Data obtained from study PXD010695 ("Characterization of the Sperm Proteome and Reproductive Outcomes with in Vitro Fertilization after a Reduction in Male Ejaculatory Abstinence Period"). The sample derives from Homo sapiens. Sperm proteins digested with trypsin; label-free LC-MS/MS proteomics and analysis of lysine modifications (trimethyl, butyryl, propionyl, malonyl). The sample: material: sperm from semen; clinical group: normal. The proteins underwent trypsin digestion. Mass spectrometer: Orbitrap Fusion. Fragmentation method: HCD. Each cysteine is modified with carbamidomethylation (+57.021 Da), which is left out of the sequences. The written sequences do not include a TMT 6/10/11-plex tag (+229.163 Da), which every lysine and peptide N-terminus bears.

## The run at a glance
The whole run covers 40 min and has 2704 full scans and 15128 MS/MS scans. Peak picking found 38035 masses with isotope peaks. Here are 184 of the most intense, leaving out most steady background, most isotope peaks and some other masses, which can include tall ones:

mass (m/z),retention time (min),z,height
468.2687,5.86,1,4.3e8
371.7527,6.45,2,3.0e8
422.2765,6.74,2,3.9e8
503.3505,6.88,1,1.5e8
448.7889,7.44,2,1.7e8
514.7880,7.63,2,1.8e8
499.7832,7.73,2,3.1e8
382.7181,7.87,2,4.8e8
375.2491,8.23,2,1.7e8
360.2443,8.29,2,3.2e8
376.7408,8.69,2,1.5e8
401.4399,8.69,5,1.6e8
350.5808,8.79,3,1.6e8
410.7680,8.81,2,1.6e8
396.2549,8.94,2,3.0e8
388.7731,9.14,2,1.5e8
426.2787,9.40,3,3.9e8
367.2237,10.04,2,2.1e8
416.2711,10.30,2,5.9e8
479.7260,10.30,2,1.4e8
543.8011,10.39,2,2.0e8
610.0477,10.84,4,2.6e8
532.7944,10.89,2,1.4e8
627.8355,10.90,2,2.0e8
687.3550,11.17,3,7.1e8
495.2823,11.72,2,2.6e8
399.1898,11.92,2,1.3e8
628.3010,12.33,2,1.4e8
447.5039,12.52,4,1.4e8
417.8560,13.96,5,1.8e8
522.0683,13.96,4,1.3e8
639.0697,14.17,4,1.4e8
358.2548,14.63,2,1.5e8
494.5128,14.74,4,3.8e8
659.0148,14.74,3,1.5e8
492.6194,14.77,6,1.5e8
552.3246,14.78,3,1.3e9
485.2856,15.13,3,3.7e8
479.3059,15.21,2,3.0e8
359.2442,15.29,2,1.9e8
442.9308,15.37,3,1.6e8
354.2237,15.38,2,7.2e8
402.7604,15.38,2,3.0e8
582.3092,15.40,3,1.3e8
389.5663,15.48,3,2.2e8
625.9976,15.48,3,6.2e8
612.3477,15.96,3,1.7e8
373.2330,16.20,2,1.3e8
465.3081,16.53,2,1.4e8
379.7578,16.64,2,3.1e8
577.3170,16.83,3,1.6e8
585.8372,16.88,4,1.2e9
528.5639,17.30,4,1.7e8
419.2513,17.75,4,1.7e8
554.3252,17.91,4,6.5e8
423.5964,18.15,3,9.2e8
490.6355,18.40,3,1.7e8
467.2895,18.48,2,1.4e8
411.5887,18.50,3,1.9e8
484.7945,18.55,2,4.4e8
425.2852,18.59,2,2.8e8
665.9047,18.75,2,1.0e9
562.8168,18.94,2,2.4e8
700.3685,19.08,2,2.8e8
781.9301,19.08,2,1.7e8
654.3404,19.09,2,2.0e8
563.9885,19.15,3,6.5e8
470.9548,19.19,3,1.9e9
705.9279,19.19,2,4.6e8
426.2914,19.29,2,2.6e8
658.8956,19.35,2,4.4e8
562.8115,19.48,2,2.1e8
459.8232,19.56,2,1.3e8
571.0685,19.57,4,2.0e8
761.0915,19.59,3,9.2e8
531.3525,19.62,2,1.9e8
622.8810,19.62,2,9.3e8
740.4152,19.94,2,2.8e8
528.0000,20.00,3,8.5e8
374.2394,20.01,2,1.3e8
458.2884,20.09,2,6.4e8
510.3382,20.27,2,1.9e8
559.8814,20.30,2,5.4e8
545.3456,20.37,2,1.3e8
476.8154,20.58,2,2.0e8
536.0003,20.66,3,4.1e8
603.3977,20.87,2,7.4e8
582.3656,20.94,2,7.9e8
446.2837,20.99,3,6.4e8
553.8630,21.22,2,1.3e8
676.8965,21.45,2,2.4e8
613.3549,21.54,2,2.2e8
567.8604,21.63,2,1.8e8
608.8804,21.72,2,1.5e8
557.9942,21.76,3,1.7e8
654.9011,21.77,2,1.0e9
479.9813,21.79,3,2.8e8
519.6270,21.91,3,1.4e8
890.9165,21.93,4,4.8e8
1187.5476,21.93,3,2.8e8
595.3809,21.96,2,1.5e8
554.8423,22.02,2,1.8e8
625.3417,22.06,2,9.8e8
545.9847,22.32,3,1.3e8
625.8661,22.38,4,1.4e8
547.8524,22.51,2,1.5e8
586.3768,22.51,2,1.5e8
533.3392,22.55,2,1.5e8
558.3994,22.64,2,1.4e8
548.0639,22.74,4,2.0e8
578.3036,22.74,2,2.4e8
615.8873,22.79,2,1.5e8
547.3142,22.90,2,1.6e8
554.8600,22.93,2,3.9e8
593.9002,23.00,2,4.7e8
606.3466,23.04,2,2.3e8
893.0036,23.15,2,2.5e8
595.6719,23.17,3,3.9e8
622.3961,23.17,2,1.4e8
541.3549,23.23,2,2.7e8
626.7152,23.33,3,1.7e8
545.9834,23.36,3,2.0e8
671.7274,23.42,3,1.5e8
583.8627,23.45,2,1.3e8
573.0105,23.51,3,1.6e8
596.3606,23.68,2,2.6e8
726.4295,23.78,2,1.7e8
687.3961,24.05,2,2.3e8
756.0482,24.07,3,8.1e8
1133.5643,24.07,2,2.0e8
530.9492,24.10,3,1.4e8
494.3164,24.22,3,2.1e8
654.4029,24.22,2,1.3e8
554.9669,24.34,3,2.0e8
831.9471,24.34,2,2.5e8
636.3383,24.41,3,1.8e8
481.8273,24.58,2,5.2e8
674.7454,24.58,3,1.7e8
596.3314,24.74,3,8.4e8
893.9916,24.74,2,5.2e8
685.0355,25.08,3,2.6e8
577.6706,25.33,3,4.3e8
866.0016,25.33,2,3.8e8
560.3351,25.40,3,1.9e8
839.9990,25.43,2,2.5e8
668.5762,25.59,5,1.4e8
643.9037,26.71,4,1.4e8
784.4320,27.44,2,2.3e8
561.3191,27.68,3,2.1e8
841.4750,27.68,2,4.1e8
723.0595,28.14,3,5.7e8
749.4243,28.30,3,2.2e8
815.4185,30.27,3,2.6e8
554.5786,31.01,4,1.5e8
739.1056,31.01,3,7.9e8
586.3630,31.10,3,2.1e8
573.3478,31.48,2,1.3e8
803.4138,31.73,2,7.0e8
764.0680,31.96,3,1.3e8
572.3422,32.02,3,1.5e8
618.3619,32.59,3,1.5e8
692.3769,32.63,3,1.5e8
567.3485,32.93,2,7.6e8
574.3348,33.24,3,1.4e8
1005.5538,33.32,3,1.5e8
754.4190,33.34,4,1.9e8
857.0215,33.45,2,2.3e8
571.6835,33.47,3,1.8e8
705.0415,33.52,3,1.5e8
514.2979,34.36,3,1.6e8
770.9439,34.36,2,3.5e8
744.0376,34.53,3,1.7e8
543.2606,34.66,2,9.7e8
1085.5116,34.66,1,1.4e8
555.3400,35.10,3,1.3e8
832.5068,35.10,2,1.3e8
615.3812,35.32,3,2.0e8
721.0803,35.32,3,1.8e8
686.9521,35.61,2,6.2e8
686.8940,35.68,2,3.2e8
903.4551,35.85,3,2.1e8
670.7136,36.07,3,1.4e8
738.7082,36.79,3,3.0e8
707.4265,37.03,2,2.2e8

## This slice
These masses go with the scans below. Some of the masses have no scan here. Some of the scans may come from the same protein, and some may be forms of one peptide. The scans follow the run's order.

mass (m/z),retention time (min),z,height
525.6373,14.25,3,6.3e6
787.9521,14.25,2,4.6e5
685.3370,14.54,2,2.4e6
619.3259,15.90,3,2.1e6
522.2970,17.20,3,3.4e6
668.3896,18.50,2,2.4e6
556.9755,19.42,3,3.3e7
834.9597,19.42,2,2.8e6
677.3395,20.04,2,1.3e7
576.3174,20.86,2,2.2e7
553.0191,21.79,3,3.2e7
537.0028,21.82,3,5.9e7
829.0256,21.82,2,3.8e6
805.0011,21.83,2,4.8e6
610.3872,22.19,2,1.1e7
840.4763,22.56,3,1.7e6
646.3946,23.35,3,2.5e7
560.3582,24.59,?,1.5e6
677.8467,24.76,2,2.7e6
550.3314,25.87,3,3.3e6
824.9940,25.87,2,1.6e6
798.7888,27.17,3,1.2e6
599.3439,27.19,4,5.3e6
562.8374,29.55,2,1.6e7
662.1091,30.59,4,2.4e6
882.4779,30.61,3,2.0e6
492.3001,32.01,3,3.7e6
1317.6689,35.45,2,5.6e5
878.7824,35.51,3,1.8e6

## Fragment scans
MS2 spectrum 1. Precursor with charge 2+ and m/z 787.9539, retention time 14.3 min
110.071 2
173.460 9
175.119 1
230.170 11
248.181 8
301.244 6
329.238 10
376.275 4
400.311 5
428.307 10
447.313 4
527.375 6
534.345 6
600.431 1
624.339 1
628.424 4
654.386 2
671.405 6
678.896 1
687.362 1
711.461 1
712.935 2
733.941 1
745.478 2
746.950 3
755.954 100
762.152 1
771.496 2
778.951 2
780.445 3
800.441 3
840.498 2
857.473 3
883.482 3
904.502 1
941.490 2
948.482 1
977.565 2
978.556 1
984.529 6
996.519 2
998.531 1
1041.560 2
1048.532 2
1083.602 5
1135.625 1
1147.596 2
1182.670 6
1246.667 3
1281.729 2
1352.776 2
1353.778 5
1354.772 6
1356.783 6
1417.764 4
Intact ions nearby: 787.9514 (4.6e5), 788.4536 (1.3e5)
Peak identities: 376.275 y1 +K; 447.313 y2 +A; 534.345 y3 +S; 671.405 y4 +H; 800.441 y5 +E; 1048.532 y7 +TM[+15.9949]; 1147.596 y8 +V; 1246.667 y9 +V; 329.238 b1 +V; 428.307 b2 +V; 527.375 b3 +V; 628.424 b4 +T; 904.502 b6 +M[+15.9949]E; 1041.560 b7 +H; 883.482 y6-CH4SO; 984.529 y7-CH4SO; 1083.602 y8-CH4SO; 1182.670 y9-CH4SO; 711.461 b5-CH4SO; 840.498 b6-CH4SO; 977.565 b7-CH4SO; 1135.625 b9-CH4SO; 301.244 a1; 400.311 a2; 600.431 a4; 755.954 precursor-CH4SO++; 778.951 precursor-H2O++; 110.071 immonium H; 230.170 cleaved tag
Best hit: VVVTM[+15.9949]EHSAK (99%)
From: Succinyl-CoA:3-ketoacid coenzyme A transferase 1, mitochondrial (OXCT1, P55809)

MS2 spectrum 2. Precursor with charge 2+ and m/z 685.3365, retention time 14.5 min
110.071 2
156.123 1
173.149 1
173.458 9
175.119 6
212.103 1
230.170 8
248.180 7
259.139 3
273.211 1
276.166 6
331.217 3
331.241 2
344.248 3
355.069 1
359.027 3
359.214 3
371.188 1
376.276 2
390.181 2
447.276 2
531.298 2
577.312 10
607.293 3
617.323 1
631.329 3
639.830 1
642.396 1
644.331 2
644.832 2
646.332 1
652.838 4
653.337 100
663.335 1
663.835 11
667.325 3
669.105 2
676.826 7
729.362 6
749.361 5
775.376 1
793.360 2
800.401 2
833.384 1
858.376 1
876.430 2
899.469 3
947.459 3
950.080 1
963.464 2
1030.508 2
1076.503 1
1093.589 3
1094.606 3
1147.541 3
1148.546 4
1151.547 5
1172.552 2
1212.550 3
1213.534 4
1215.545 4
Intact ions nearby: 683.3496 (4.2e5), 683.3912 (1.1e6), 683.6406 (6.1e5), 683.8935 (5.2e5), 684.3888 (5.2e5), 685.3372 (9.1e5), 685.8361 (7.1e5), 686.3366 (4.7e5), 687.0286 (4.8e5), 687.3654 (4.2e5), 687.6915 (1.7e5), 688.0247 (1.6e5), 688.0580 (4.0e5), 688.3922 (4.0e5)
Peak identities: 175.119 y1 +R; 276.166 y2 +T; 577.312 y5 +AVM; 359.214 b1 +E; 531.298 b3 +AT; 793.360 b5 +M[+15.9949]D; 963.464 b7 +AV; 259.139 y2-NH3; 390.181 y3-NH3; 775.376 y7-CH4SO; 947.459 y9-CH4SO; 729.362 b5-CH4SO; 800.401 b6-CH4SO; 899.469 b7-CH4SO; 1030.508 b8-CH4SO; 1076.503 b8-H2O; 331.217 a1; 653.337 precursor-CH4SO++; 676.826 precursor-NH3++; 230.170 cleaved tag
Best hit: EATM[+15.9949]DAVMTR (99%)
From: Cilia- and flagella-associated protein 45 (CFAP45, Q9UL16)

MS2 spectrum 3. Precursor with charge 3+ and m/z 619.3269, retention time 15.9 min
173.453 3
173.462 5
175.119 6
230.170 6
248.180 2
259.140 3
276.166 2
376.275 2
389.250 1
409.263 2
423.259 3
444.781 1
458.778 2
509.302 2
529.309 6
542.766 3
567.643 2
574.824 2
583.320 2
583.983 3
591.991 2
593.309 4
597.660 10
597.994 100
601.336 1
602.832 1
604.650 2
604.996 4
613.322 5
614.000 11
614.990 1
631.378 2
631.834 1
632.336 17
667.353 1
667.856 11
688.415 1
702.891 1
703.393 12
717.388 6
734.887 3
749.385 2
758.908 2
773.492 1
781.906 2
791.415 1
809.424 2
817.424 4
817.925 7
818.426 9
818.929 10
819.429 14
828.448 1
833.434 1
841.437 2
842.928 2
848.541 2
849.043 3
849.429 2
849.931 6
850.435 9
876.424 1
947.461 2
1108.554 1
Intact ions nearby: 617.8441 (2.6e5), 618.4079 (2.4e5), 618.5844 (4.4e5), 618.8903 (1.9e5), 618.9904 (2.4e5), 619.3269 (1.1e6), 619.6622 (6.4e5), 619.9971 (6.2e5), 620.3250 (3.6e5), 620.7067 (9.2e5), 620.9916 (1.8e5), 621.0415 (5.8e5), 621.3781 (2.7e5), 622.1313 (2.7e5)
Peak identities: 175.119 y1 +R; 276.166 y2 +T; 593.309 y5 +AVM[+15.9949]; 749.385 y11++; 423.259 b3++ +EKE; 458.778 b4++ +A; 509.302 b5++ +T; 574.824 b6++ +M; 632.336 b7++ +D; 667.856 b8++ +A; 717.388 b9++ +V; 841.437 b11++ +M[+15.9949]T; 259.140 y2-NH3; 529.309 y5-CH4SO; 876.424 y8-CH4SO; 947.461 y9-CH4SO; 781.906 b10-H2O++; 597.994 precursor-CH4SO+++; 613.322 precursor-H2O+++; 230.170 cleaved tag
Best hit: EKEATMDAVM[+15.9949]TR (99%)
From: Cilia- and flagella-associated protein 45 (CFAP45, Q9UL16)

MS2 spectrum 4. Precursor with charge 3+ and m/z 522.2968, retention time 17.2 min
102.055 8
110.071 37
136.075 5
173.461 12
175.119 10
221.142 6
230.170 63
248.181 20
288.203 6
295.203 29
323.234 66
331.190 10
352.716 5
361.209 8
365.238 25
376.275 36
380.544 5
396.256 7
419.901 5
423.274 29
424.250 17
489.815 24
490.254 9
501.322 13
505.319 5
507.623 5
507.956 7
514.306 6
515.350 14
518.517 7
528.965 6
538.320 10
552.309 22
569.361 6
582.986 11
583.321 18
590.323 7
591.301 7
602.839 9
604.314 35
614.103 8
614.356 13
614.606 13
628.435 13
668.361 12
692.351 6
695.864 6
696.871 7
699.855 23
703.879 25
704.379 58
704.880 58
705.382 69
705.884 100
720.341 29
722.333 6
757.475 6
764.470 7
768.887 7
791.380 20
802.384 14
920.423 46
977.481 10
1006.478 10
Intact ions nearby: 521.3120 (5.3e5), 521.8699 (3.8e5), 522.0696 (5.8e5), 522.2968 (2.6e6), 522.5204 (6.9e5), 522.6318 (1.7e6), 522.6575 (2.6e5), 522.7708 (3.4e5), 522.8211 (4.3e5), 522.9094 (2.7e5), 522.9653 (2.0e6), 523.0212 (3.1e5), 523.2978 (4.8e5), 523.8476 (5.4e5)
Peak identities: 376.275 y1 +K; 323.234 y3++ +LR; 423.274 y5++ +AE; 538.320 y7++ +TE; 602.839 y8++ +E; 361.209 b1 +M; 490.254 b2 +E; 591.301 b3 +T; 720.341 b4 +E; 791.380 b5 +A; 920.423 b6 +E; 515.350 y2-NH3; 628.435 y3-NH3; 757.475 y4-NH3; 692.351 a4; 102.055 immonium E; 230.170 cleaved tag
Best hit: METEAELRK (99%)
From: Cilia- and flagella-associated protein 45 (CFAP45, Q9UL16)

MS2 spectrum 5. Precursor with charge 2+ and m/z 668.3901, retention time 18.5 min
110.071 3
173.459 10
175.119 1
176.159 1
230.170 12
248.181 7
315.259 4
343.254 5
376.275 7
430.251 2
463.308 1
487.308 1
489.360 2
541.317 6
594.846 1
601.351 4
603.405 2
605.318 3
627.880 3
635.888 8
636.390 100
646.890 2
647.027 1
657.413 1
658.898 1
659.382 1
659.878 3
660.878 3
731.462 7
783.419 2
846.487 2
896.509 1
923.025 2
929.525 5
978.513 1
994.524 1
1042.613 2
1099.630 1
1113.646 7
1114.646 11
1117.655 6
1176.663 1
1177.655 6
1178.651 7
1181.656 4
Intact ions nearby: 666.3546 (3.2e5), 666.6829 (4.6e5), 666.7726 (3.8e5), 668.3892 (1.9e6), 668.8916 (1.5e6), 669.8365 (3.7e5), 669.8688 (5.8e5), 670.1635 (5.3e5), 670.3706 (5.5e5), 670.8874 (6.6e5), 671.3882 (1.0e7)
Peak identities: 376.275 y1 +K; 489.360 y2 +L; 603.405 y3 +N; 731.462 y4 +Q; 846.487 y5 +D; 343.254 b1 +L; 605.318 b3 +M[+15.9949]D; 929.525 y6-CH4SO; 541.317 b3-CH4SO; 783.419 b5-CH4SO; 896.509 b6-CH4SO; 315.259 a1; 636.390 precursor-CH4SO++; 659.382 precursor-H2O++; 659.878 precursor-NH3++; 230.170 cleaved tag
Best hit: LM[+15.9949]DQNLK (90%)
From: Isoform 2 of Tropomyosin alpha-3 chain (TPM3, P06753-2) (or a close relative)

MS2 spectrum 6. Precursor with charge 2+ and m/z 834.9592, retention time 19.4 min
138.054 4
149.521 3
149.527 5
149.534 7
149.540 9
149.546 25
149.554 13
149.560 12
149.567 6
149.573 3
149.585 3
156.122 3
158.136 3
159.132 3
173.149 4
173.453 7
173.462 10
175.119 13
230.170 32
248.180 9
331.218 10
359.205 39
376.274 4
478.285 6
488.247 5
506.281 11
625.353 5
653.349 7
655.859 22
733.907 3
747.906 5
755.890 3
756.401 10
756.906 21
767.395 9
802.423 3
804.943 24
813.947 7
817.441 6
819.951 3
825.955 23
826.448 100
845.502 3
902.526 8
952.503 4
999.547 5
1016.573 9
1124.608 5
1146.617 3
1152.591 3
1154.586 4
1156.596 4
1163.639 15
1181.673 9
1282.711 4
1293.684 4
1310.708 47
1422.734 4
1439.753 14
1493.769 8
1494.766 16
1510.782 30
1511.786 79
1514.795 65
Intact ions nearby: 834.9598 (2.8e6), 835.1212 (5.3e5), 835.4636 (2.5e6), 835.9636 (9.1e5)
Peak identities: 175.119 y1 +R; 359.205 y3 +PS; 488.247 y4 +E; 845.502 y5 +K; 902.526 y6 +G; 1016.573 y7 +N; 1163.639 y8 +F; 506.281 b2 +EF; 653.349 b3 +F; 767.395 b4 +N; 1181.673 b6 +GK; 1310.708 b7 +E; 655.859 b7++; 747.906 b9++ +PS; 999.547 y7-NH3; 1146.617 y8-NH3; 1293.684 b7-NH3; 331.218 a1; 478.285 a2; 625.353 a3; 825.955 precursor-H2O++; 826.448 precursor-NH3++; 230.170 cleaved tag
Best hit: EFFNGKEPSR (99%)
From: Endoplasmic reticulum chaperone BiP (HSPA5, P11021)

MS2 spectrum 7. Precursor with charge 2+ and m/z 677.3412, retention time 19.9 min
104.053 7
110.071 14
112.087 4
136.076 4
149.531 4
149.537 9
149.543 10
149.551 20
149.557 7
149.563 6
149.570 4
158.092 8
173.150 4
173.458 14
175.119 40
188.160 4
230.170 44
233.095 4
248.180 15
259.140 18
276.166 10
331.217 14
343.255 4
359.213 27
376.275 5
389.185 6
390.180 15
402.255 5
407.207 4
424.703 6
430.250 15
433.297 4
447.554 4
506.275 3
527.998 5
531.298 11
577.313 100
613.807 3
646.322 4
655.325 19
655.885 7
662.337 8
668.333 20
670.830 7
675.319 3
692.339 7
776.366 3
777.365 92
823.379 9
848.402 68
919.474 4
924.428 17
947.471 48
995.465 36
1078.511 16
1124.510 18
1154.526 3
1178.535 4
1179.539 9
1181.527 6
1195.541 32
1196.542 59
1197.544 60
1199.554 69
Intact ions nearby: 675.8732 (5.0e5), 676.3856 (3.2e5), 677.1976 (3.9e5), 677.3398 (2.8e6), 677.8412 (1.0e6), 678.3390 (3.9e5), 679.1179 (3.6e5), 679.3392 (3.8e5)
Compared with scan 2, the neutral mass is about 15.99 Da lighter. Shared peaks include scan 2's b1, b3, y1, y2 and y5. Moved by the same mass: scan 2's b5 to 777.365, b7 to 947.471.
Peak identities: 175.119 y1 +R; 276.166 y2 +T; 407.207 y3 +M; 506.275 y4 +V; 577.313 y5 +A; 692.339 y6 +D; 823.379 y7 +M; 924.428 y8 +T; 995.465 y9 +A; 359.213 b1 +E; 430.250 b2 +A; 531.298 b3 +T; 662.337 b4 +M; 777.365 b5 +D; 848.402 b6 +A; 947.471 b7 +V; 1078.511 b8 +M; 158.092 y1-NH3; 259.140 y2-NH3; 390.180 y3-NH3; 675.319 y6-NH3; 331.217 a1; 402.255 a2; 919.474 a7; 668.333 precursor-H2O++; 233.095 internal TM; 104.053 immonium M; 112.087 immonium R-NH3; 230.170 cleaved tag
Best hit: EATMDAVMTR (99%)
From: Cilia- and flagella-associated protein 45 (CFAP45, Q9UL16)

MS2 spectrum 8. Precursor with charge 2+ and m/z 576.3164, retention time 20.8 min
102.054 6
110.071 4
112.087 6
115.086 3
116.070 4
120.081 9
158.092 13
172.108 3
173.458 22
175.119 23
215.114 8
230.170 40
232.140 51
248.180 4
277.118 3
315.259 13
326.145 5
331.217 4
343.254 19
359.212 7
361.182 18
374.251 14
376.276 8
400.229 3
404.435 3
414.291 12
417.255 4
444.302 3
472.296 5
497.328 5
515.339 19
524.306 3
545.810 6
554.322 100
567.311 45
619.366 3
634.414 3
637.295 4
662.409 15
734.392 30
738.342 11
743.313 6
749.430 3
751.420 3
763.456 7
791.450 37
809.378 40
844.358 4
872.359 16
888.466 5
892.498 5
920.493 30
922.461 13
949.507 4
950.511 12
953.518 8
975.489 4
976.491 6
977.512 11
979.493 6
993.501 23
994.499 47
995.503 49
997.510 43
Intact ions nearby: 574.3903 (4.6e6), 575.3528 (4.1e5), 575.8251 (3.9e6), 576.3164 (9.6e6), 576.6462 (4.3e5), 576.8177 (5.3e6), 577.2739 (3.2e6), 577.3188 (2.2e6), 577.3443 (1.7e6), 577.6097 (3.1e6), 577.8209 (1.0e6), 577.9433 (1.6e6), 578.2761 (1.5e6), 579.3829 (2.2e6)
Peak identities: 175.119 y1 +R; 232.140 y2 +G; 361.182 y3 +E; 637.295 y5 +FE; 738.342 y6 +T; 809.378 y7 +A; 343.254 b1 +I; 414.291 b2 +A; 515.339 b3 +T; 662.409 b4 +F; 791.450 b5 +E; 920.493 b6 +E; 977.512 b7 +G; 158.092 y1-NH3; 215.114 y2-NH3; 497.328 b3-H2O; 315.259 a1; 634.414 a4; 763.456 a5; 892.498 a6; 567.311 precursor-H2O++; 277.118 internal FE; 102.054 immonium E; 112.087 immonium R-NH3; 120.081 immonium F; 230.170 cleaved tag
Best hit: IATFEEGR (99%)
From: Cilia- and flagella-associated protein 45 (CFAP45, Q9UL16)

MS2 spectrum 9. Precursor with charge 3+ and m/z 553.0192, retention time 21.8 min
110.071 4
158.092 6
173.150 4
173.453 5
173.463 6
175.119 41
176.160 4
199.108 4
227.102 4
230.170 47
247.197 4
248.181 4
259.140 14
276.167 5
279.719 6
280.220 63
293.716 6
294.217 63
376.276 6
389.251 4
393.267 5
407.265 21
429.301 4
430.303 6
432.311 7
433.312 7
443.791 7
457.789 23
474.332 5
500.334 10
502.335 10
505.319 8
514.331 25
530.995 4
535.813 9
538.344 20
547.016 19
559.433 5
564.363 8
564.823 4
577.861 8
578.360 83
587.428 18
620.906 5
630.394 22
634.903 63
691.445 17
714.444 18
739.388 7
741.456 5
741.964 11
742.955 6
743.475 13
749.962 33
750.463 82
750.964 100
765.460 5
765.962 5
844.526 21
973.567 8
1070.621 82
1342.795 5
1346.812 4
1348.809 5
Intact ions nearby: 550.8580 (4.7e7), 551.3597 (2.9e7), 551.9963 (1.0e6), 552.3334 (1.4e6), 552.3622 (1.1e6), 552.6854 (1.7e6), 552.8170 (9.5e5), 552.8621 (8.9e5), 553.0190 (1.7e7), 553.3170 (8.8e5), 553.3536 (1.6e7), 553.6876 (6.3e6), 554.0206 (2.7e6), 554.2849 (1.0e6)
Peak identities: 175.119 y1 +R; 276.167 y2 +T; 389.251 y3 +I; 502.335 y4 +L; 630.394 y5 +Q; 743.475 y6 +I; 844.526 y7 +T; 973.567 y8 +E; 1070.621 y9 +P; 535.813 y9++; 587.428 b1 +K; 294.217 b1++; 407.265 b3++ +PE; 457.789 b4++ +T; 514.331 b5++ +I; 578.360 b6++ +Q; 634.903 b7++ +L; 691.445 b8++ +I; 741.964 b9++ +T; 158.092 y1-NH3; 259.140 y2-NH3; 559.433 a1; 547.016 precursor-H2O+++; 199.108 internal PE-CO; 227.102 internal PE; 230.170 cleaved tag
Best hit: KPETIQLITR (99%)
From: Cilia- and flagella-associated protein 45 (CFAP45, Q9UL16)

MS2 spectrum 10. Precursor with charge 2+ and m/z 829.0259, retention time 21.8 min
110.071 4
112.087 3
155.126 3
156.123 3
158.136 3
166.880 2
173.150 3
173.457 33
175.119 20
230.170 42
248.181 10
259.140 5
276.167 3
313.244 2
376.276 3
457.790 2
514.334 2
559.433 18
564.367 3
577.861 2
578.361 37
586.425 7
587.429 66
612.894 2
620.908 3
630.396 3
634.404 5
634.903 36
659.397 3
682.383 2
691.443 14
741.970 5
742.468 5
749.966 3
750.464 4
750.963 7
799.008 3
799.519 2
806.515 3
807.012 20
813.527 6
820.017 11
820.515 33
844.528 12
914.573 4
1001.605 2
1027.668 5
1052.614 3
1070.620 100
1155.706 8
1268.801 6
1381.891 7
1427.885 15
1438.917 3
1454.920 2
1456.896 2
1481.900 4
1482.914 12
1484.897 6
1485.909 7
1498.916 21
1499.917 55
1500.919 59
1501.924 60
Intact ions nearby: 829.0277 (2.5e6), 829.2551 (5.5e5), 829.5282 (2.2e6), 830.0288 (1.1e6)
The same neutral mass as scan 9, at another charge and at about the same time. Recurring here: that scan's b7++, b8++, b9++, y1, y2, y5, y7 and y9.
Peak identities: 175.119 y1 +R; 276.167 y2 +T; 630.396 y5 +QLI; 844.528 y7 +TI; 1070.620 y9 +PE; 587.429 b1 +K; 813.527 b3 +PE; 914.573 b4 +T; 1027.668 b5 +I; 514.334 b5++; 1155.706 b6 +Q; 578.361 b6++; 1268.801 b7 +L; 634.903 b7++; 1381.891 b8 +I; 691.443 b8++; 1482.914 b9 +T; 741.970 b9++; 259.140 y2-NH3; 1052.614 y9-H2O; 559.433 a1; 820.017 precursor-H2O++; 820.515 precursor-NH3++; 682.383 internal PETIQL; 112.087 immonium R-NH3; 230.170 cleaved tag; 742.468 b9++ isotope
Best hit: KPETIQLITR (99%)
From: Cilia- and flagella-associated protein 45 (CFAP45, Q9UL16)

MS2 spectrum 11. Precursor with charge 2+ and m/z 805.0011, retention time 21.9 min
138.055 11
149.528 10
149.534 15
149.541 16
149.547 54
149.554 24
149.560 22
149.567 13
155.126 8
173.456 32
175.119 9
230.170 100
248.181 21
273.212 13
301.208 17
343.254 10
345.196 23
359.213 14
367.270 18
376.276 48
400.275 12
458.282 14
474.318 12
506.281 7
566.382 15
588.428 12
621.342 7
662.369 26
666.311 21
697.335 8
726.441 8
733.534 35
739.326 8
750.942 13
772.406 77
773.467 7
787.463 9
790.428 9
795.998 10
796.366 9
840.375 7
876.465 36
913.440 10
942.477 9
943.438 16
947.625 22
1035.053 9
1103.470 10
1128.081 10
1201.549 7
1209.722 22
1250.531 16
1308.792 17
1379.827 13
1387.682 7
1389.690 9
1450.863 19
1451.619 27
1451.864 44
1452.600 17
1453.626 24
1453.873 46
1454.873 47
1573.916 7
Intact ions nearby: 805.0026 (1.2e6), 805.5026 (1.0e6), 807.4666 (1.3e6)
Peak identities: 376.276 y1 +K; 733.534 y2 +K; 947.625 y4 +VD; 474.318 y4++; 1209.722 y6 +FD; 1308.792 y7 +V; 301.208 b1 +A; 400.275 b2 +V; 662.369 b4 +FD; 876.465 b6 +VD; 273.212 a1; 795.998 precursor-H2O++; 230.170 cleaved tag
Best hit: AVFDVDKK (99%)
From: Succinyl-CoA:3-ketoacid coenzyme A transferase 1, mitochondrial (OXCT1, P55809)
Apparently also in the isolation window: EFCPNEQNWR (2+), giving 175.119 y1; 506.281 b2; 666.311 b3; 943.438 y7; 1103.470 y8; 1250.531 y9

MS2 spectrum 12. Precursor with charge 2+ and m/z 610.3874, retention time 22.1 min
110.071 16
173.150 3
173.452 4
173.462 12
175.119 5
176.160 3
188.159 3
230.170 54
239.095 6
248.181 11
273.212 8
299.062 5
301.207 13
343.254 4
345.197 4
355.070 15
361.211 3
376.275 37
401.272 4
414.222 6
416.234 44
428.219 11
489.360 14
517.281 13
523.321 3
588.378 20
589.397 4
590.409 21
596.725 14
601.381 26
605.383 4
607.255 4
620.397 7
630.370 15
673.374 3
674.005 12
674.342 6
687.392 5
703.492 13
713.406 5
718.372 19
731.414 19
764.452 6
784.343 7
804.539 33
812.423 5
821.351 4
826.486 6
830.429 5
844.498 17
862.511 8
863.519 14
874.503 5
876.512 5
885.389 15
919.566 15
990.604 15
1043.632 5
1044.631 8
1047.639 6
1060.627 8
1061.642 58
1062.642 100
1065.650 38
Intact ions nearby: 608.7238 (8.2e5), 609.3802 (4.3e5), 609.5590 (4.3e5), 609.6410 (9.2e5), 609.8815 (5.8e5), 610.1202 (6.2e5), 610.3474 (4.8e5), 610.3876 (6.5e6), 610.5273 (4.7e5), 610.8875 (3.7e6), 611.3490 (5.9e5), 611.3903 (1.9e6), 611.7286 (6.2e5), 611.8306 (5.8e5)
Peak identities: 376.275 y1 +K; 489.360 y2 +L; 590.409 y3 +T; 703.492 y4 +L; 804.539 y5 +T; 919.566 y6 +D; 301.207 b1 +A; 416.234 b2 +D; 517.281 b3 +T; 630.370 b4 +L; 731.414 b5 +T; 844.498 b6 +L; 713.406 b5-H2O; 826.486 b6-H2O; 273.212 a1; 601.381 precursor-H2O++; 230.170 cleaved tag
Best hit: ADTLTLK (99%)
From: Septin-2 (SEPTIN2, Q15019)
Apparently also in the isolation window: YGGPNHIVGSPFK (3+), giving 620.397 y3; 718.372 b5; 764.452 y5; 863.519 y6

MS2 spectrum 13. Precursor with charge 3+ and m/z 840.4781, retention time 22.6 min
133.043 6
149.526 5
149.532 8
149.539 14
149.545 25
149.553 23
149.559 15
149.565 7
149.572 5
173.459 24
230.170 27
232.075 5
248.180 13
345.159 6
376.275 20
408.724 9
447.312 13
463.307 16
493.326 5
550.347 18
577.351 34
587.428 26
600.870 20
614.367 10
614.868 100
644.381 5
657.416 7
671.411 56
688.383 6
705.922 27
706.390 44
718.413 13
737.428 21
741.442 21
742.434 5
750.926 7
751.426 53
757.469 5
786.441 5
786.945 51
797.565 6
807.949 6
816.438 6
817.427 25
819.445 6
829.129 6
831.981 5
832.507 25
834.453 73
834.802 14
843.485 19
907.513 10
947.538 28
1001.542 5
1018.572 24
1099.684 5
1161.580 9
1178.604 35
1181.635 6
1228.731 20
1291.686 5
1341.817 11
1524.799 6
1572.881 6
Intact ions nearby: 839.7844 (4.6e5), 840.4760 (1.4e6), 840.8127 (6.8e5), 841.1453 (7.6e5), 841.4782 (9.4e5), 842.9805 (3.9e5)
Peak identities: 376.275 y1 +K; 463.307 y2 +S; 577.351 y3 +N; 706.390 y4 +E; 834.453 y5 +Q; 947.538 y6 +I; 1018.572 y7 +A; 1178.604 y8 +C; 1291.686 y9 +I; 587.428 b1 +K; 797.565 b3 +PL; 493.326 b5++ +ST; 1099.684 b6 +N; 550.347 b6++; 1228.731 b7 +E; 614.868 b7++; 1341.817 b8 +I; 671.411 b8++; 751.426 b9++ +C; 1572.881 b10 +A; 786.945 b10++; 843.485 b11++ +I; 907.513 b12++ +Q; 688.383 y4-H2O; 816.438 y5-H2O; 817.427 y5-NH3; 408.724 y5-H2O++; 1001.542 y7-NH3; 1161.580 y8-NH3; 834.802 precursor-NH3+++; 232.075 internal CA; 345.159 internal ICA; 133.043 immonium C(cam); 230.170 cleaved tag
Best hit: KPLSTNEICAIQENSK (99%)
From: Cystatin-8 (CST8, O60676)

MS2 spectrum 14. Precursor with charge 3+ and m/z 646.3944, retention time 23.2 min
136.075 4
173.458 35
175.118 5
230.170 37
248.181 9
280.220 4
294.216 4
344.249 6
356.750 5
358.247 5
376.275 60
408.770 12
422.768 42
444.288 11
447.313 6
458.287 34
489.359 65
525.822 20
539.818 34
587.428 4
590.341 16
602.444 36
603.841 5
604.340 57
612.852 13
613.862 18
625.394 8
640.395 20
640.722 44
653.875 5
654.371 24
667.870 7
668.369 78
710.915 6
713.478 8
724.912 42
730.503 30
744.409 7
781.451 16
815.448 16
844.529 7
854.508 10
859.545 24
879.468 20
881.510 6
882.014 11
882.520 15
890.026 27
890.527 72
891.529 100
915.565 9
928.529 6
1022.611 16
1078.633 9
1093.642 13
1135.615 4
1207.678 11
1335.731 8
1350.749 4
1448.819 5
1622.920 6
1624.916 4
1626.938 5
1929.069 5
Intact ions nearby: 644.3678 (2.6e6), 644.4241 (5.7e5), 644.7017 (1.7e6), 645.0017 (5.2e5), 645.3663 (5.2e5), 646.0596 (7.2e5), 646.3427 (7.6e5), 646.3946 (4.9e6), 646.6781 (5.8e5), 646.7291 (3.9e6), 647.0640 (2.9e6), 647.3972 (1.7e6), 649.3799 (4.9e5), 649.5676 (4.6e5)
Peak identities: 376.275 y1 +K; 489.359 y2 +L; 602.444 y3 +L; 730.503 y4 +Q; 859.545 y5 +E; 1022.611 y6 +Y; 1093.642 y7 +A; 1350.749 y9 +QE; 587.428 b1 +K; 294.216 b1++; 358.247 b2++ +Q; 844.529 b3 +E; 422.768 b3++; 915.565 b4 +A; 458.287 b4++; 1078.633 b5 +Y; 539.818 b5++; 1207.678 b6 +E; 604.340 b6++; 1335.731 b7 +Q; 668.369 b7++; 1448.819 b8 +L; 724.912 b8++; 781.451 b9++ +L; 713.478 y4-NH3; 640.395 precursor-H2O+++; 640.722 precursor-NH3+++; 136.075 immonium Y; 230.170 cleaved tag
Best hit: KQEAYEQLLK (99%)
From: Meiosis-specific nuclear structural protein 1 (MNS1, Q8NEH6)

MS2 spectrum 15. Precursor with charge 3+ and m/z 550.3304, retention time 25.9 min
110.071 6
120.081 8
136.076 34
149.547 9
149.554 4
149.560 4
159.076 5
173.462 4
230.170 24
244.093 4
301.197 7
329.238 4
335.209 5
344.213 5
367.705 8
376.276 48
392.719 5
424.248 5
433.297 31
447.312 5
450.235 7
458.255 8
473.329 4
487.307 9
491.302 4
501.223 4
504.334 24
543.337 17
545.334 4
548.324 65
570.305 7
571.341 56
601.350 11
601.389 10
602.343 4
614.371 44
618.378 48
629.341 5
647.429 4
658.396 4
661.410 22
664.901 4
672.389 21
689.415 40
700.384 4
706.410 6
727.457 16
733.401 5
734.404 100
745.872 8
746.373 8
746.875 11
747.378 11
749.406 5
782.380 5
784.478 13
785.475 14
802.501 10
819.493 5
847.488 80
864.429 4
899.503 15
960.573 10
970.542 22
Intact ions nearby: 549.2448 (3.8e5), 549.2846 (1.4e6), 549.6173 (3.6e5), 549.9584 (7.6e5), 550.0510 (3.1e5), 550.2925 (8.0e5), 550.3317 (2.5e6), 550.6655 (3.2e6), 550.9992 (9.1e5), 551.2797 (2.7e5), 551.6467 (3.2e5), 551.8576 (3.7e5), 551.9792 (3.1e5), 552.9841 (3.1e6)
Peak identities: 376.276 y1 +K; 504.334 y2 +Q; 618.378 y3 +N; 689.415 y4 +A; 802.501 y5 +L; 344.213 b1 +N; 458.255 b3 +GG; 571.341 b4 +I; 734.404 b5 +Y; 847.488 b6 +L; 960.573 b7 +L; 487.307 y2-NH3; 601.350 y3-NH3; 672.389 y4-NH3; 785.475 y5-NH3; 706.410 a5; 819.493 a6; 136.076 immonium Y; 230.170 cleaved tag
Best hit: NGGIYLLANQK (99%)
From: Glutamine-dependent NAD(+) synthetase (NADSYN1, Q6IA69)

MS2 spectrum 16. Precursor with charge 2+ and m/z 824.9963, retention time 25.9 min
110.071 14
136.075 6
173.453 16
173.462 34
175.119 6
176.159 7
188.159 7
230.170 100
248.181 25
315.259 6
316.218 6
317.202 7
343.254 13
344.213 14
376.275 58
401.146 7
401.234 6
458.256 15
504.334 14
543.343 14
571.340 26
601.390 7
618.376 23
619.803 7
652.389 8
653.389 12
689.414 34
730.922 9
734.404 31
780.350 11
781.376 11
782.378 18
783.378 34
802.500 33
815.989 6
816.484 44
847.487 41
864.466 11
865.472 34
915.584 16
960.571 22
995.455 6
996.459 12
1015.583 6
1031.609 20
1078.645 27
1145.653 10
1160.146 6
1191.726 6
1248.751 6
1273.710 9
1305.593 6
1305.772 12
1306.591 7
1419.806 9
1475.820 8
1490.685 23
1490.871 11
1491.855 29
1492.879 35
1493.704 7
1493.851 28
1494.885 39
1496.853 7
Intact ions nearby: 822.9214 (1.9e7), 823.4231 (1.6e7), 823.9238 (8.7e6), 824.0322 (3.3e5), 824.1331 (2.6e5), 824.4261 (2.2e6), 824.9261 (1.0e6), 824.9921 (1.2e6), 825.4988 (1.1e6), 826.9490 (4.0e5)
Same neutral mass as scan 15, at another charge and at about the same time. Recurring here: scan 15's b5, b6, b7, y1, y2, y3, y4 and y5.
Peak identities: 376.275 y1 +K; 504.334 y2 +Q; 618.376 y3 +N; 689.414 y4 +A; 802.500 y5 +L; 915.584 y6 +L; 1078.645 y7 +Y; 1191.726 y8 +I; 1248.751 y9 +G; 1305.772 y10 +G; 653.389 y10++; 344.213 b1 +N; 401.234 b2 +G; 458.256 b3 +G; 571.340 b4 +I; 734.404 b5 +Y; 847.487 b6 +L; 960.571 b7 +L; 1031.609 b8 +A; 1145.653 b9 +N; 1273.710 b10 +Q; 316.218 a1; 543.343 a4; 815.989 precursor-H2O++; 816.484 precursor-NH3++; 136.075 immonium Y; 230.170 cleaved tag
Best hit: NGGIYLLANQK (99%)
From: Glutamine-dependent NAD(+) synthetase (NADSYN1, Q6IA69)

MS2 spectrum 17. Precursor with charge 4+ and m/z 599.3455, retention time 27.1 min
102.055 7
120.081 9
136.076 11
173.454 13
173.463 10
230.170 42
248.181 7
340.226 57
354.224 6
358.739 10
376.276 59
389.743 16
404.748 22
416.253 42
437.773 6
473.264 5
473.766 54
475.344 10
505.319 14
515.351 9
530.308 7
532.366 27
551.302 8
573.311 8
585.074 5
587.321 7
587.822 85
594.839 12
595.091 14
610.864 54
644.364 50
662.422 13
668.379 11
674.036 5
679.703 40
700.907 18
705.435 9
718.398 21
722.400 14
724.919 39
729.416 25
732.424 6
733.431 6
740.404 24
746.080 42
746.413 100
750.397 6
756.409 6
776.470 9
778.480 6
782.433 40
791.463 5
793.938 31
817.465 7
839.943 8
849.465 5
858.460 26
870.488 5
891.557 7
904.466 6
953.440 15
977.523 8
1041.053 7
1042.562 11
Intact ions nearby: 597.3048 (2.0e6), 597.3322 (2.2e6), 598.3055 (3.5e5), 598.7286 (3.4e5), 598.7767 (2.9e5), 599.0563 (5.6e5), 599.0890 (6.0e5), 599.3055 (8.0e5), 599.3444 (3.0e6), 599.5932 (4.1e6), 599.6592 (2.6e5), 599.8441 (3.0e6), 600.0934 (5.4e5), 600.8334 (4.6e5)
Peak identities: 376.276 y1 +K; 340.226 y3++ +FR; 404.748 y4++ +E; 610.864 y8++; 668.379 y9++ +D; 724.919 y10++ +I; 782.433 y11++ +D; 839.943 y12++ +D; 904.466 y13++ +E; 358.739 b2++ +KE; 416.253 b3++ +D; 473.766 b4++ +D; 530.308 b5++ +I; 587.822 b6++ +D; 644.364 b7++ +L; 700.907 b8++ +L; 729.416 b9++ +G; 793.938 b10++ +E; 858.460 b11++ +E; 515.351 y2-NH3; 662.422 y3-NH3; 791.463 y4-NH3; 977.523 y6-NH3; 594.839 precursor-H2O++++; 595.091 precursor-NH3++++; 102.055 immonium E; 120.081 immonium F; 230.170 cleaved tag
Best hit: KEDDIDLLGEEFRK (99%)
From: Meiosis-specific nuclear structural protein 1 (MNS1, Q8NEH6)

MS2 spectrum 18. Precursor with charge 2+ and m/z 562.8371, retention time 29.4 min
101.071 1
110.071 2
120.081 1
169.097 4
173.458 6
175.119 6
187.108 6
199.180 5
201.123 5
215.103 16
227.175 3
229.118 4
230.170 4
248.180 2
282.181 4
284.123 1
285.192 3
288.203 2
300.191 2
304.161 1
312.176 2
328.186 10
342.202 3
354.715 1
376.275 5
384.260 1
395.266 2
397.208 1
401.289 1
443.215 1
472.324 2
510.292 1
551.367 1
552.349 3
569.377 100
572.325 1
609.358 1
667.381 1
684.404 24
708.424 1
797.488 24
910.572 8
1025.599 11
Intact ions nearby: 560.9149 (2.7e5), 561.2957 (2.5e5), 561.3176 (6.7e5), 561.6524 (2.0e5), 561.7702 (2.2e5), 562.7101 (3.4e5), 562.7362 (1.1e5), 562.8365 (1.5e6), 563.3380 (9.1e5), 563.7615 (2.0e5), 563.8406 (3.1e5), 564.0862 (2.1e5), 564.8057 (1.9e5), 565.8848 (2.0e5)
Peak identities: 175.119 y1 +R; 304.161 y2 +E; 609.358 b3 +LHE; 708.424 b4 +V; 354.715 b4++; 110.071 immonium H; 230.170 cleaved tag
Best hit: LHEVLER (55%); else HLEDLIR (35%)
From: Signal-transducing adaptor protein 1 (STAP1, Q9ULZ2), if the peptide is right

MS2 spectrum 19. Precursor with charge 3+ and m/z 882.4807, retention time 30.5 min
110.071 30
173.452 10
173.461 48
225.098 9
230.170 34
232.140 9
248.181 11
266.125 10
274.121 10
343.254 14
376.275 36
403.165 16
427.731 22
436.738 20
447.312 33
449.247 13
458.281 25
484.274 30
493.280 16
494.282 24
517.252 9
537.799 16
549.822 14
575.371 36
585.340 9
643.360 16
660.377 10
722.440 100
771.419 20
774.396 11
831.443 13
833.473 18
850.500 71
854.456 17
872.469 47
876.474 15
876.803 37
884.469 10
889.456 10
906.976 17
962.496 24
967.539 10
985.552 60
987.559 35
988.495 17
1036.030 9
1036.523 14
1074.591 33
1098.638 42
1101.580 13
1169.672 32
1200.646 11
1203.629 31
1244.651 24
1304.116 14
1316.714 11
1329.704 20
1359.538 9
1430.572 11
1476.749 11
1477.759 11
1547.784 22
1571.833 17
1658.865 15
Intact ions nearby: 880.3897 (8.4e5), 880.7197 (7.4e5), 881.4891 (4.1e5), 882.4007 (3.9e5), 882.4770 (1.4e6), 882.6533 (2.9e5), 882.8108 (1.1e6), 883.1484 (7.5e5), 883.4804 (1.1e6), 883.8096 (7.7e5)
Peak identities: 376.275 y1 +K; 447.312 y2 +A; 575.371 y3 +Q; 722.440 y4 +F; 850.500 y5 +Q; 987.559 y6 +H; 494.282 y6++; 1074.591 y7 +S; 537.799 y7++; 1203.629 y8 +E; 1316.714 y9 +I; 1476.749 y10 +C; 1547.784 y11 +A; 774.396 y11++; 343.254 b1 +I; 458.281 b2 +D; 643.360 b4 +GQ; 771.419 b5 +Q; 872.469 b6 +T; 985.552 b7 +I; 1098.638 b8 +I; 1169.672 b9 +A; 1329.704 b10 +C; 1571.833 b12 +IE; 1658.865 b13 +S; 962.496 b15++ +HQ; 1036.030 b16++ +F; 833.473 y5-NH3; 854.456 b6-H2O; 967.539 b7-H2O; 889.456 b14-H2O++; 876.474 precursor-H2O+++; 876.803 precursor-NH3+++; 225.098 internal SH; 266.125 internal HQ; 274.121 internal CI; 403.165 internal CIE; 110.071 immonium H; 230.170 cleaved tag; 1036.523 b16++ isotope; 1477.759 y10 isotope
Best hit: IDGQQTIIACIESHQFQAK (90%)
From: F-actin-capping protein subunit alpha-2 (CAPZA2, P47755)

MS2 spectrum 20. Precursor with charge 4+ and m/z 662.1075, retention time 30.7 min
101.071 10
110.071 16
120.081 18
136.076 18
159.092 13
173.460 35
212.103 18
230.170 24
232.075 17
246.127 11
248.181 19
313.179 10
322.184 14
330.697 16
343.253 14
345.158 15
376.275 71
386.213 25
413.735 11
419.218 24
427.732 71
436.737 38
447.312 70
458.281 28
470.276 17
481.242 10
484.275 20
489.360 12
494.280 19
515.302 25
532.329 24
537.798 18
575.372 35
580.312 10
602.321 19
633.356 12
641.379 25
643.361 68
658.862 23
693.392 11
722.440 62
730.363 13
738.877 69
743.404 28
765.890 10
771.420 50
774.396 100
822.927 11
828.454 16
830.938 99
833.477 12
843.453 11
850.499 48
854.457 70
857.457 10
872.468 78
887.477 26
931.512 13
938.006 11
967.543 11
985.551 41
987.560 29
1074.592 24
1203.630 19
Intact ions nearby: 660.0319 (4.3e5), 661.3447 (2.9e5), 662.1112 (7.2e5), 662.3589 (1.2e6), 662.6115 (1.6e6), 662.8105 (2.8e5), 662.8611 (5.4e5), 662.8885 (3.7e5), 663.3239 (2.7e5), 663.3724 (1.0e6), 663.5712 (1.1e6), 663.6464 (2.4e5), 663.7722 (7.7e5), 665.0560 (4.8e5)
The same neutral mass as scan 19, at another charge and at about the same time. The peaks in common include scan 19's y4, y5, y6, y6++, y7, y7++, y8 and y11++.
Peak identities: 376.275 y1 +K; 447.312 y2 +A; 575.372 y3 +Q; 722.440 y4 +F; 850.499 y5 +Q; 987.560 y6 +H; 494.280 y6++; 1074.592 y7 +S; 537.798 y7++; 1203.630 y8 +E; 602.321 y8++; 658.862 y9++ +I; 738.877 y10++ +C; 774.396 y11++ +A; 830.938 y12++ +I; 887.477 y13++ +I; 938.006 y14++ +T; 343.253 b1 +I; 458.281 b2 +D; 515.302 b3 +G; 643.361 b4 +Q; 771.420 b5 +Q; 872.468 b6 +T; 985.551 b7 +I; 833.477 y5-NH3; 730.363 y10-NH3++; 765.890 y11-NH3++; 854.457 b6-H2O; 967.543 b7-H2O; 232.075 internal AC; 345.158 internal IAC; 101.071 immonium Q; 110.071 immonium H; 120.081 immonium F; 230.170 cleaved tag
Best hit: IDGQQTIIACIESHQFQAK (99%)
From: F-actin-capping protein subunit alpha-2 (CAPZA2, P47755)

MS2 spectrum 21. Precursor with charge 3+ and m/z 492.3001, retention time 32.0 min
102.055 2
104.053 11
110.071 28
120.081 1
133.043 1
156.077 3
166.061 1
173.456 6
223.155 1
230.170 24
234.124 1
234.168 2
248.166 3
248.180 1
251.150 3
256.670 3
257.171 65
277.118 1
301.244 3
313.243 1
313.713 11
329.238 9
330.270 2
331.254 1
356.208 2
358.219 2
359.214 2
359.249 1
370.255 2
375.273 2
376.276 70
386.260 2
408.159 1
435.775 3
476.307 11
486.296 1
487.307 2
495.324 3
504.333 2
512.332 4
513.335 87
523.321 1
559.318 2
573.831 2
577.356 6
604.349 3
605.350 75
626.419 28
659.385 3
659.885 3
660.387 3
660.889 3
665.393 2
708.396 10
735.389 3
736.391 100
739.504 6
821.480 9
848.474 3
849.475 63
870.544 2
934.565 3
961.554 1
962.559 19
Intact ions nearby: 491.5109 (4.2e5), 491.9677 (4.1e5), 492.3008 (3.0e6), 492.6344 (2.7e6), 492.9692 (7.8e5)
Peak identities: 376.276 y1 +K; 513.335 y2 +H; 257.171 y2++; 626.419 y3 +L; 313.713 y3++; 739.504 y4 +L; 370.255 y4++; 870.544 y5 +M; 435.775 y5++; 573.831 y7++ +FE; 329.238 b1 +V; 476.307 b2 +F; 605.350 b3 +E; 736.391 b4 +M; 849.475 b5 +L; 962.559 b6 +L; 359.249 y1-NH3; 495.324 y2-H2O; 301.244 a1; 577.356 a3; 708.396 a4; 821.480 a5; 934.565 a6; 486.296 precursor-H2O+++; 223.155 internal LH-CO; 251.150 internal LH; 277.118 internal FE; 358.219 internal MLL; 408.159 internal FEM; 102.055 immonium E; 104.053 immonium M; 110.071 immonium H; 120.081 immonium F; 230.170 cleaved tag
Best hit: VFEMLLHK (99%)
From: TOMM20-like protein 1 (TOMM20L, Q6UXN7)

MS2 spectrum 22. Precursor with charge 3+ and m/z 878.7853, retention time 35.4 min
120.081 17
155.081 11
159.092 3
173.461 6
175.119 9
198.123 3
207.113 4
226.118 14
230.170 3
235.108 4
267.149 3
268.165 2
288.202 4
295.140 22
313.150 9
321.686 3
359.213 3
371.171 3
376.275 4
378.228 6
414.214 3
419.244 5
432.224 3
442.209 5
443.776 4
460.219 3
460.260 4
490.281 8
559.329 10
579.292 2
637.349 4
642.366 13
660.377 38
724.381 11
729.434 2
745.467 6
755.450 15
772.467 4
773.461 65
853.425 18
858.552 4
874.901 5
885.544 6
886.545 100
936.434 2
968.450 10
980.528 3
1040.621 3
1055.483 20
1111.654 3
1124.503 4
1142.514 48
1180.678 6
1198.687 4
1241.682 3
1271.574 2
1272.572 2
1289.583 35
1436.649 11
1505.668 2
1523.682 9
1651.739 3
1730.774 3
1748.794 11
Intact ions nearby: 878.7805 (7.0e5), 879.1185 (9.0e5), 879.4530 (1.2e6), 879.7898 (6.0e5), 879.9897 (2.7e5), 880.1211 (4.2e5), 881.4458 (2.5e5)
Peak identities: 175.119 y1 +R; 288.202 y2 +I; 419.244 y3 +M; 490.281 y4 +A; 637.349 y5 +F; 724.381 y6 +S; 853.425 y7 +E; 968.450 y8 +D; 1055.483 y9 +S; 1142.514 y10 +S; 1289.583 y11 +F; 1436.649 y12 +F; 1523.682 y13 +S; 1651.739 y15 +GA; 1748.794 y16 +P; 874.901 y16++; 359.213 b1 +E; 460.260 b2 +T; 559.329 b3 +V; 660.377 b4 +T; 773.461 b5 +I; 886.545 b6 +L; 1040.621 b8 +PG; 1111.654 b9 +A; 1198.687 b10 +S; 1124.503 y10-H2O; 1271.574 y11-H2O; 1505.668 y13-H2O; 1730.774 y16-H2O; 642.366 b4-H2O; 755.450 b5-H2O; 1180.678 b10-H2O; 745.467 a5; 858.552 a6; 155.081 internal PG; 207.113 internal SF-CO; 226.118 internal PGA; 235.108 internal SF; 268.165 internal LPG; 313.150 internal PGAS; 460.219 internal PGASF; 120.081 immonium F; 230.170 cleaved tag; 1272.572 y11-H2O isotope
Best hit: ETVTILPGASFFSSDESFAMIR (99%)
From: Succinyl-CoA:3-ketoacid coenzyme A transferase 1, mitochondrial (OXCT1, P55809)

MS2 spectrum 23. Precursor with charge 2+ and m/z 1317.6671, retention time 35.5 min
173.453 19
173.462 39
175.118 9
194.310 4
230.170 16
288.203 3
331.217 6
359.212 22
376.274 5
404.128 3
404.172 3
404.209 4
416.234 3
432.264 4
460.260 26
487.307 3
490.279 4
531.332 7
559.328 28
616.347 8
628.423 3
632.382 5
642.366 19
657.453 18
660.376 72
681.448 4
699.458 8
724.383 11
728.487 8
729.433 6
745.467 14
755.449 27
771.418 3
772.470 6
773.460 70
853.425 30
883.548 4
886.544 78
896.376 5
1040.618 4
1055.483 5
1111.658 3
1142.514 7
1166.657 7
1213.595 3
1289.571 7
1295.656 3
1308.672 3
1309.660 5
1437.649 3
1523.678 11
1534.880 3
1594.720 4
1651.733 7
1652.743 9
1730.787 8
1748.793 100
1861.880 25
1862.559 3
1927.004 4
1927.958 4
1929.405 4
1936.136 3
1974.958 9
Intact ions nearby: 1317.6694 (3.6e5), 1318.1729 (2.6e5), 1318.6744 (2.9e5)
Same neutral mass as scan 22, in a different charge state and at about the same time. Shared peaks include scan 22's y6, y7, y9, y10, y11, y13, y15 and y16.
Peak identities: 175.118 y1 +R; 288.203 y2 +I; 490.279 y4 +AM; 724.383 y6 +SF; 853.425 y7 +E; 1055.483 y9 +SD; 1142.514 y10 +S; 1289.571 y11 +F; 1523.678 y13 +SF; 1594.720 y14 +A; 1651.733 y15 +G; 1748.793 y16 +P; 1861.880 y17 +L; 1974.958 y18 +I; 359.212 b1 +E; 460.260 b2 +T; 559.328 b3 +V; 660.376 b4 +T; 773.460 b5 +I; 886.544 b6 +L; 1040.618 b8 +PG; 1111.658 b9 +A; 1730.787 y16-H2O; 642.366 b4-H2O; 755.449 b5-H2O; 331.217 a1; 432.264 a2; 531.332 a3; 632.382 a4; 745.467 a5; 1308.672 precursor-H2O++; 230.170 cleaved tag; 1652.743 y15 isotope
Best hit: ETVTILPGASFFSSDESFAMIR (99%)
From: Succinyl-CoA:3-ketoacid coenzyme A transferase 1, mitochondrial (OXCT1, P55809)

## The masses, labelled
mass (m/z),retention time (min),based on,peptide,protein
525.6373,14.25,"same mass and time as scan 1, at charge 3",VVVTM[+15.9949]EHSAK,OXCT1
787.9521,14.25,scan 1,VVVTM[+15.9949]EHSAK,OXCT1
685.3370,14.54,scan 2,EATM[+15.9949]DAVMTR,CFAP45
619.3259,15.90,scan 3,EKEATMDAVM[+15.9949]TR,CFAP45
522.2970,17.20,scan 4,METEAELRK,CFAP45
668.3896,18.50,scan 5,LM[+15.9949]DQNLK,TPM3 (or a close relative)
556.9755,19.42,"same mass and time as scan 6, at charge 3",EFFNGKEPSR,HSPA5
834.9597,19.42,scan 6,EFFNGKEPSR,HSPA5
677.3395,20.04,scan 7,EATMDAVMTR,CFAP45
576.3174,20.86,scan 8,IATFEEGR,CFAP45
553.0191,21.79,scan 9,KPETIQLITR,CFAP45
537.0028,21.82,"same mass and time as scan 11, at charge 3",AVFDVDKK,OXCT1
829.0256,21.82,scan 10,KPETIQLITR,CFAP45
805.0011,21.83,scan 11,AVFDVDKK,OXCT1
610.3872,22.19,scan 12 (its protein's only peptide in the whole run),ADTLTLK,SEPTIN2 (rests on one peptide)
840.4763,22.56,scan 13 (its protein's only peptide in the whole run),KPLSTNEICAIQENSK,CST8 (rests on one peptide)
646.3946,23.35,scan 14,KQEAYEQLLK,MNS1
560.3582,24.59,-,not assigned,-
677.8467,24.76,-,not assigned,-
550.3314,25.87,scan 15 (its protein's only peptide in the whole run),NGGIYLLANQK,NADSYN1 (rests on one peptide)
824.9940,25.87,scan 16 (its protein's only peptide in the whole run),NGGIYLLANQK,NADSYN1 (rests on one peptide)
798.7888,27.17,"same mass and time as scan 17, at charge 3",KEDDIDLLGEEFRK,MNS1
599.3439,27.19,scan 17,KEDDIDLLGEEFRK,MNS1
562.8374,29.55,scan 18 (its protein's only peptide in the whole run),LHEVLER (uncertain),"STAP1, if the peptide is right (rests on one peptide)"
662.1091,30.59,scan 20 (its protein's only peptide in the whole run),IDGQQTIIACIESHQFQAK,CAPZA2 (rests on one peptide)
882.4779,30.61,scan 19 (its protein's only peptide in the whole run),IDGQQTIIACIESHQFQAK,CAPZA2 (rests on one peptide)
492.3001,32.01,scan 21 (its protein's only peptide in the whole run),VFEMLLHK,TOMM20L (rests on one peptide)
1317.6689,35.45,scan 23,ETVTILPGASFFSSDESFAMIR,OXCT1
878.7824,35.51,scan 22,ETVTILPGASFFSSDESFAMIR,OXCT1

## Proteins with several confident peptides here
- Scans 1, 11, 22 and 23: 3 peptides of Succinyl-CoA:3-ketoacid coenzyme A transferase 1, mitochondrial (OXCT1, P55809). These scans cover residues 369-390, 437-446 and 474-481 of its 520 residues.
- Scans 2, 3, 4, 7, 8, 9 and 10: 5 peptides of Cilia- and flagella-associated protein 45 (CFAP45, Q9UL16). These scans cover residues 75-84, 134-145, 414-422 and 494-501 of its 551 residues.
- Scans 14 and 17: 2 peptides of Meiosis-specific nuclear structural protein 1 (MNS1, Q8NEH6). These scans cover residues 202-211 and 470-483 of its 495 residues.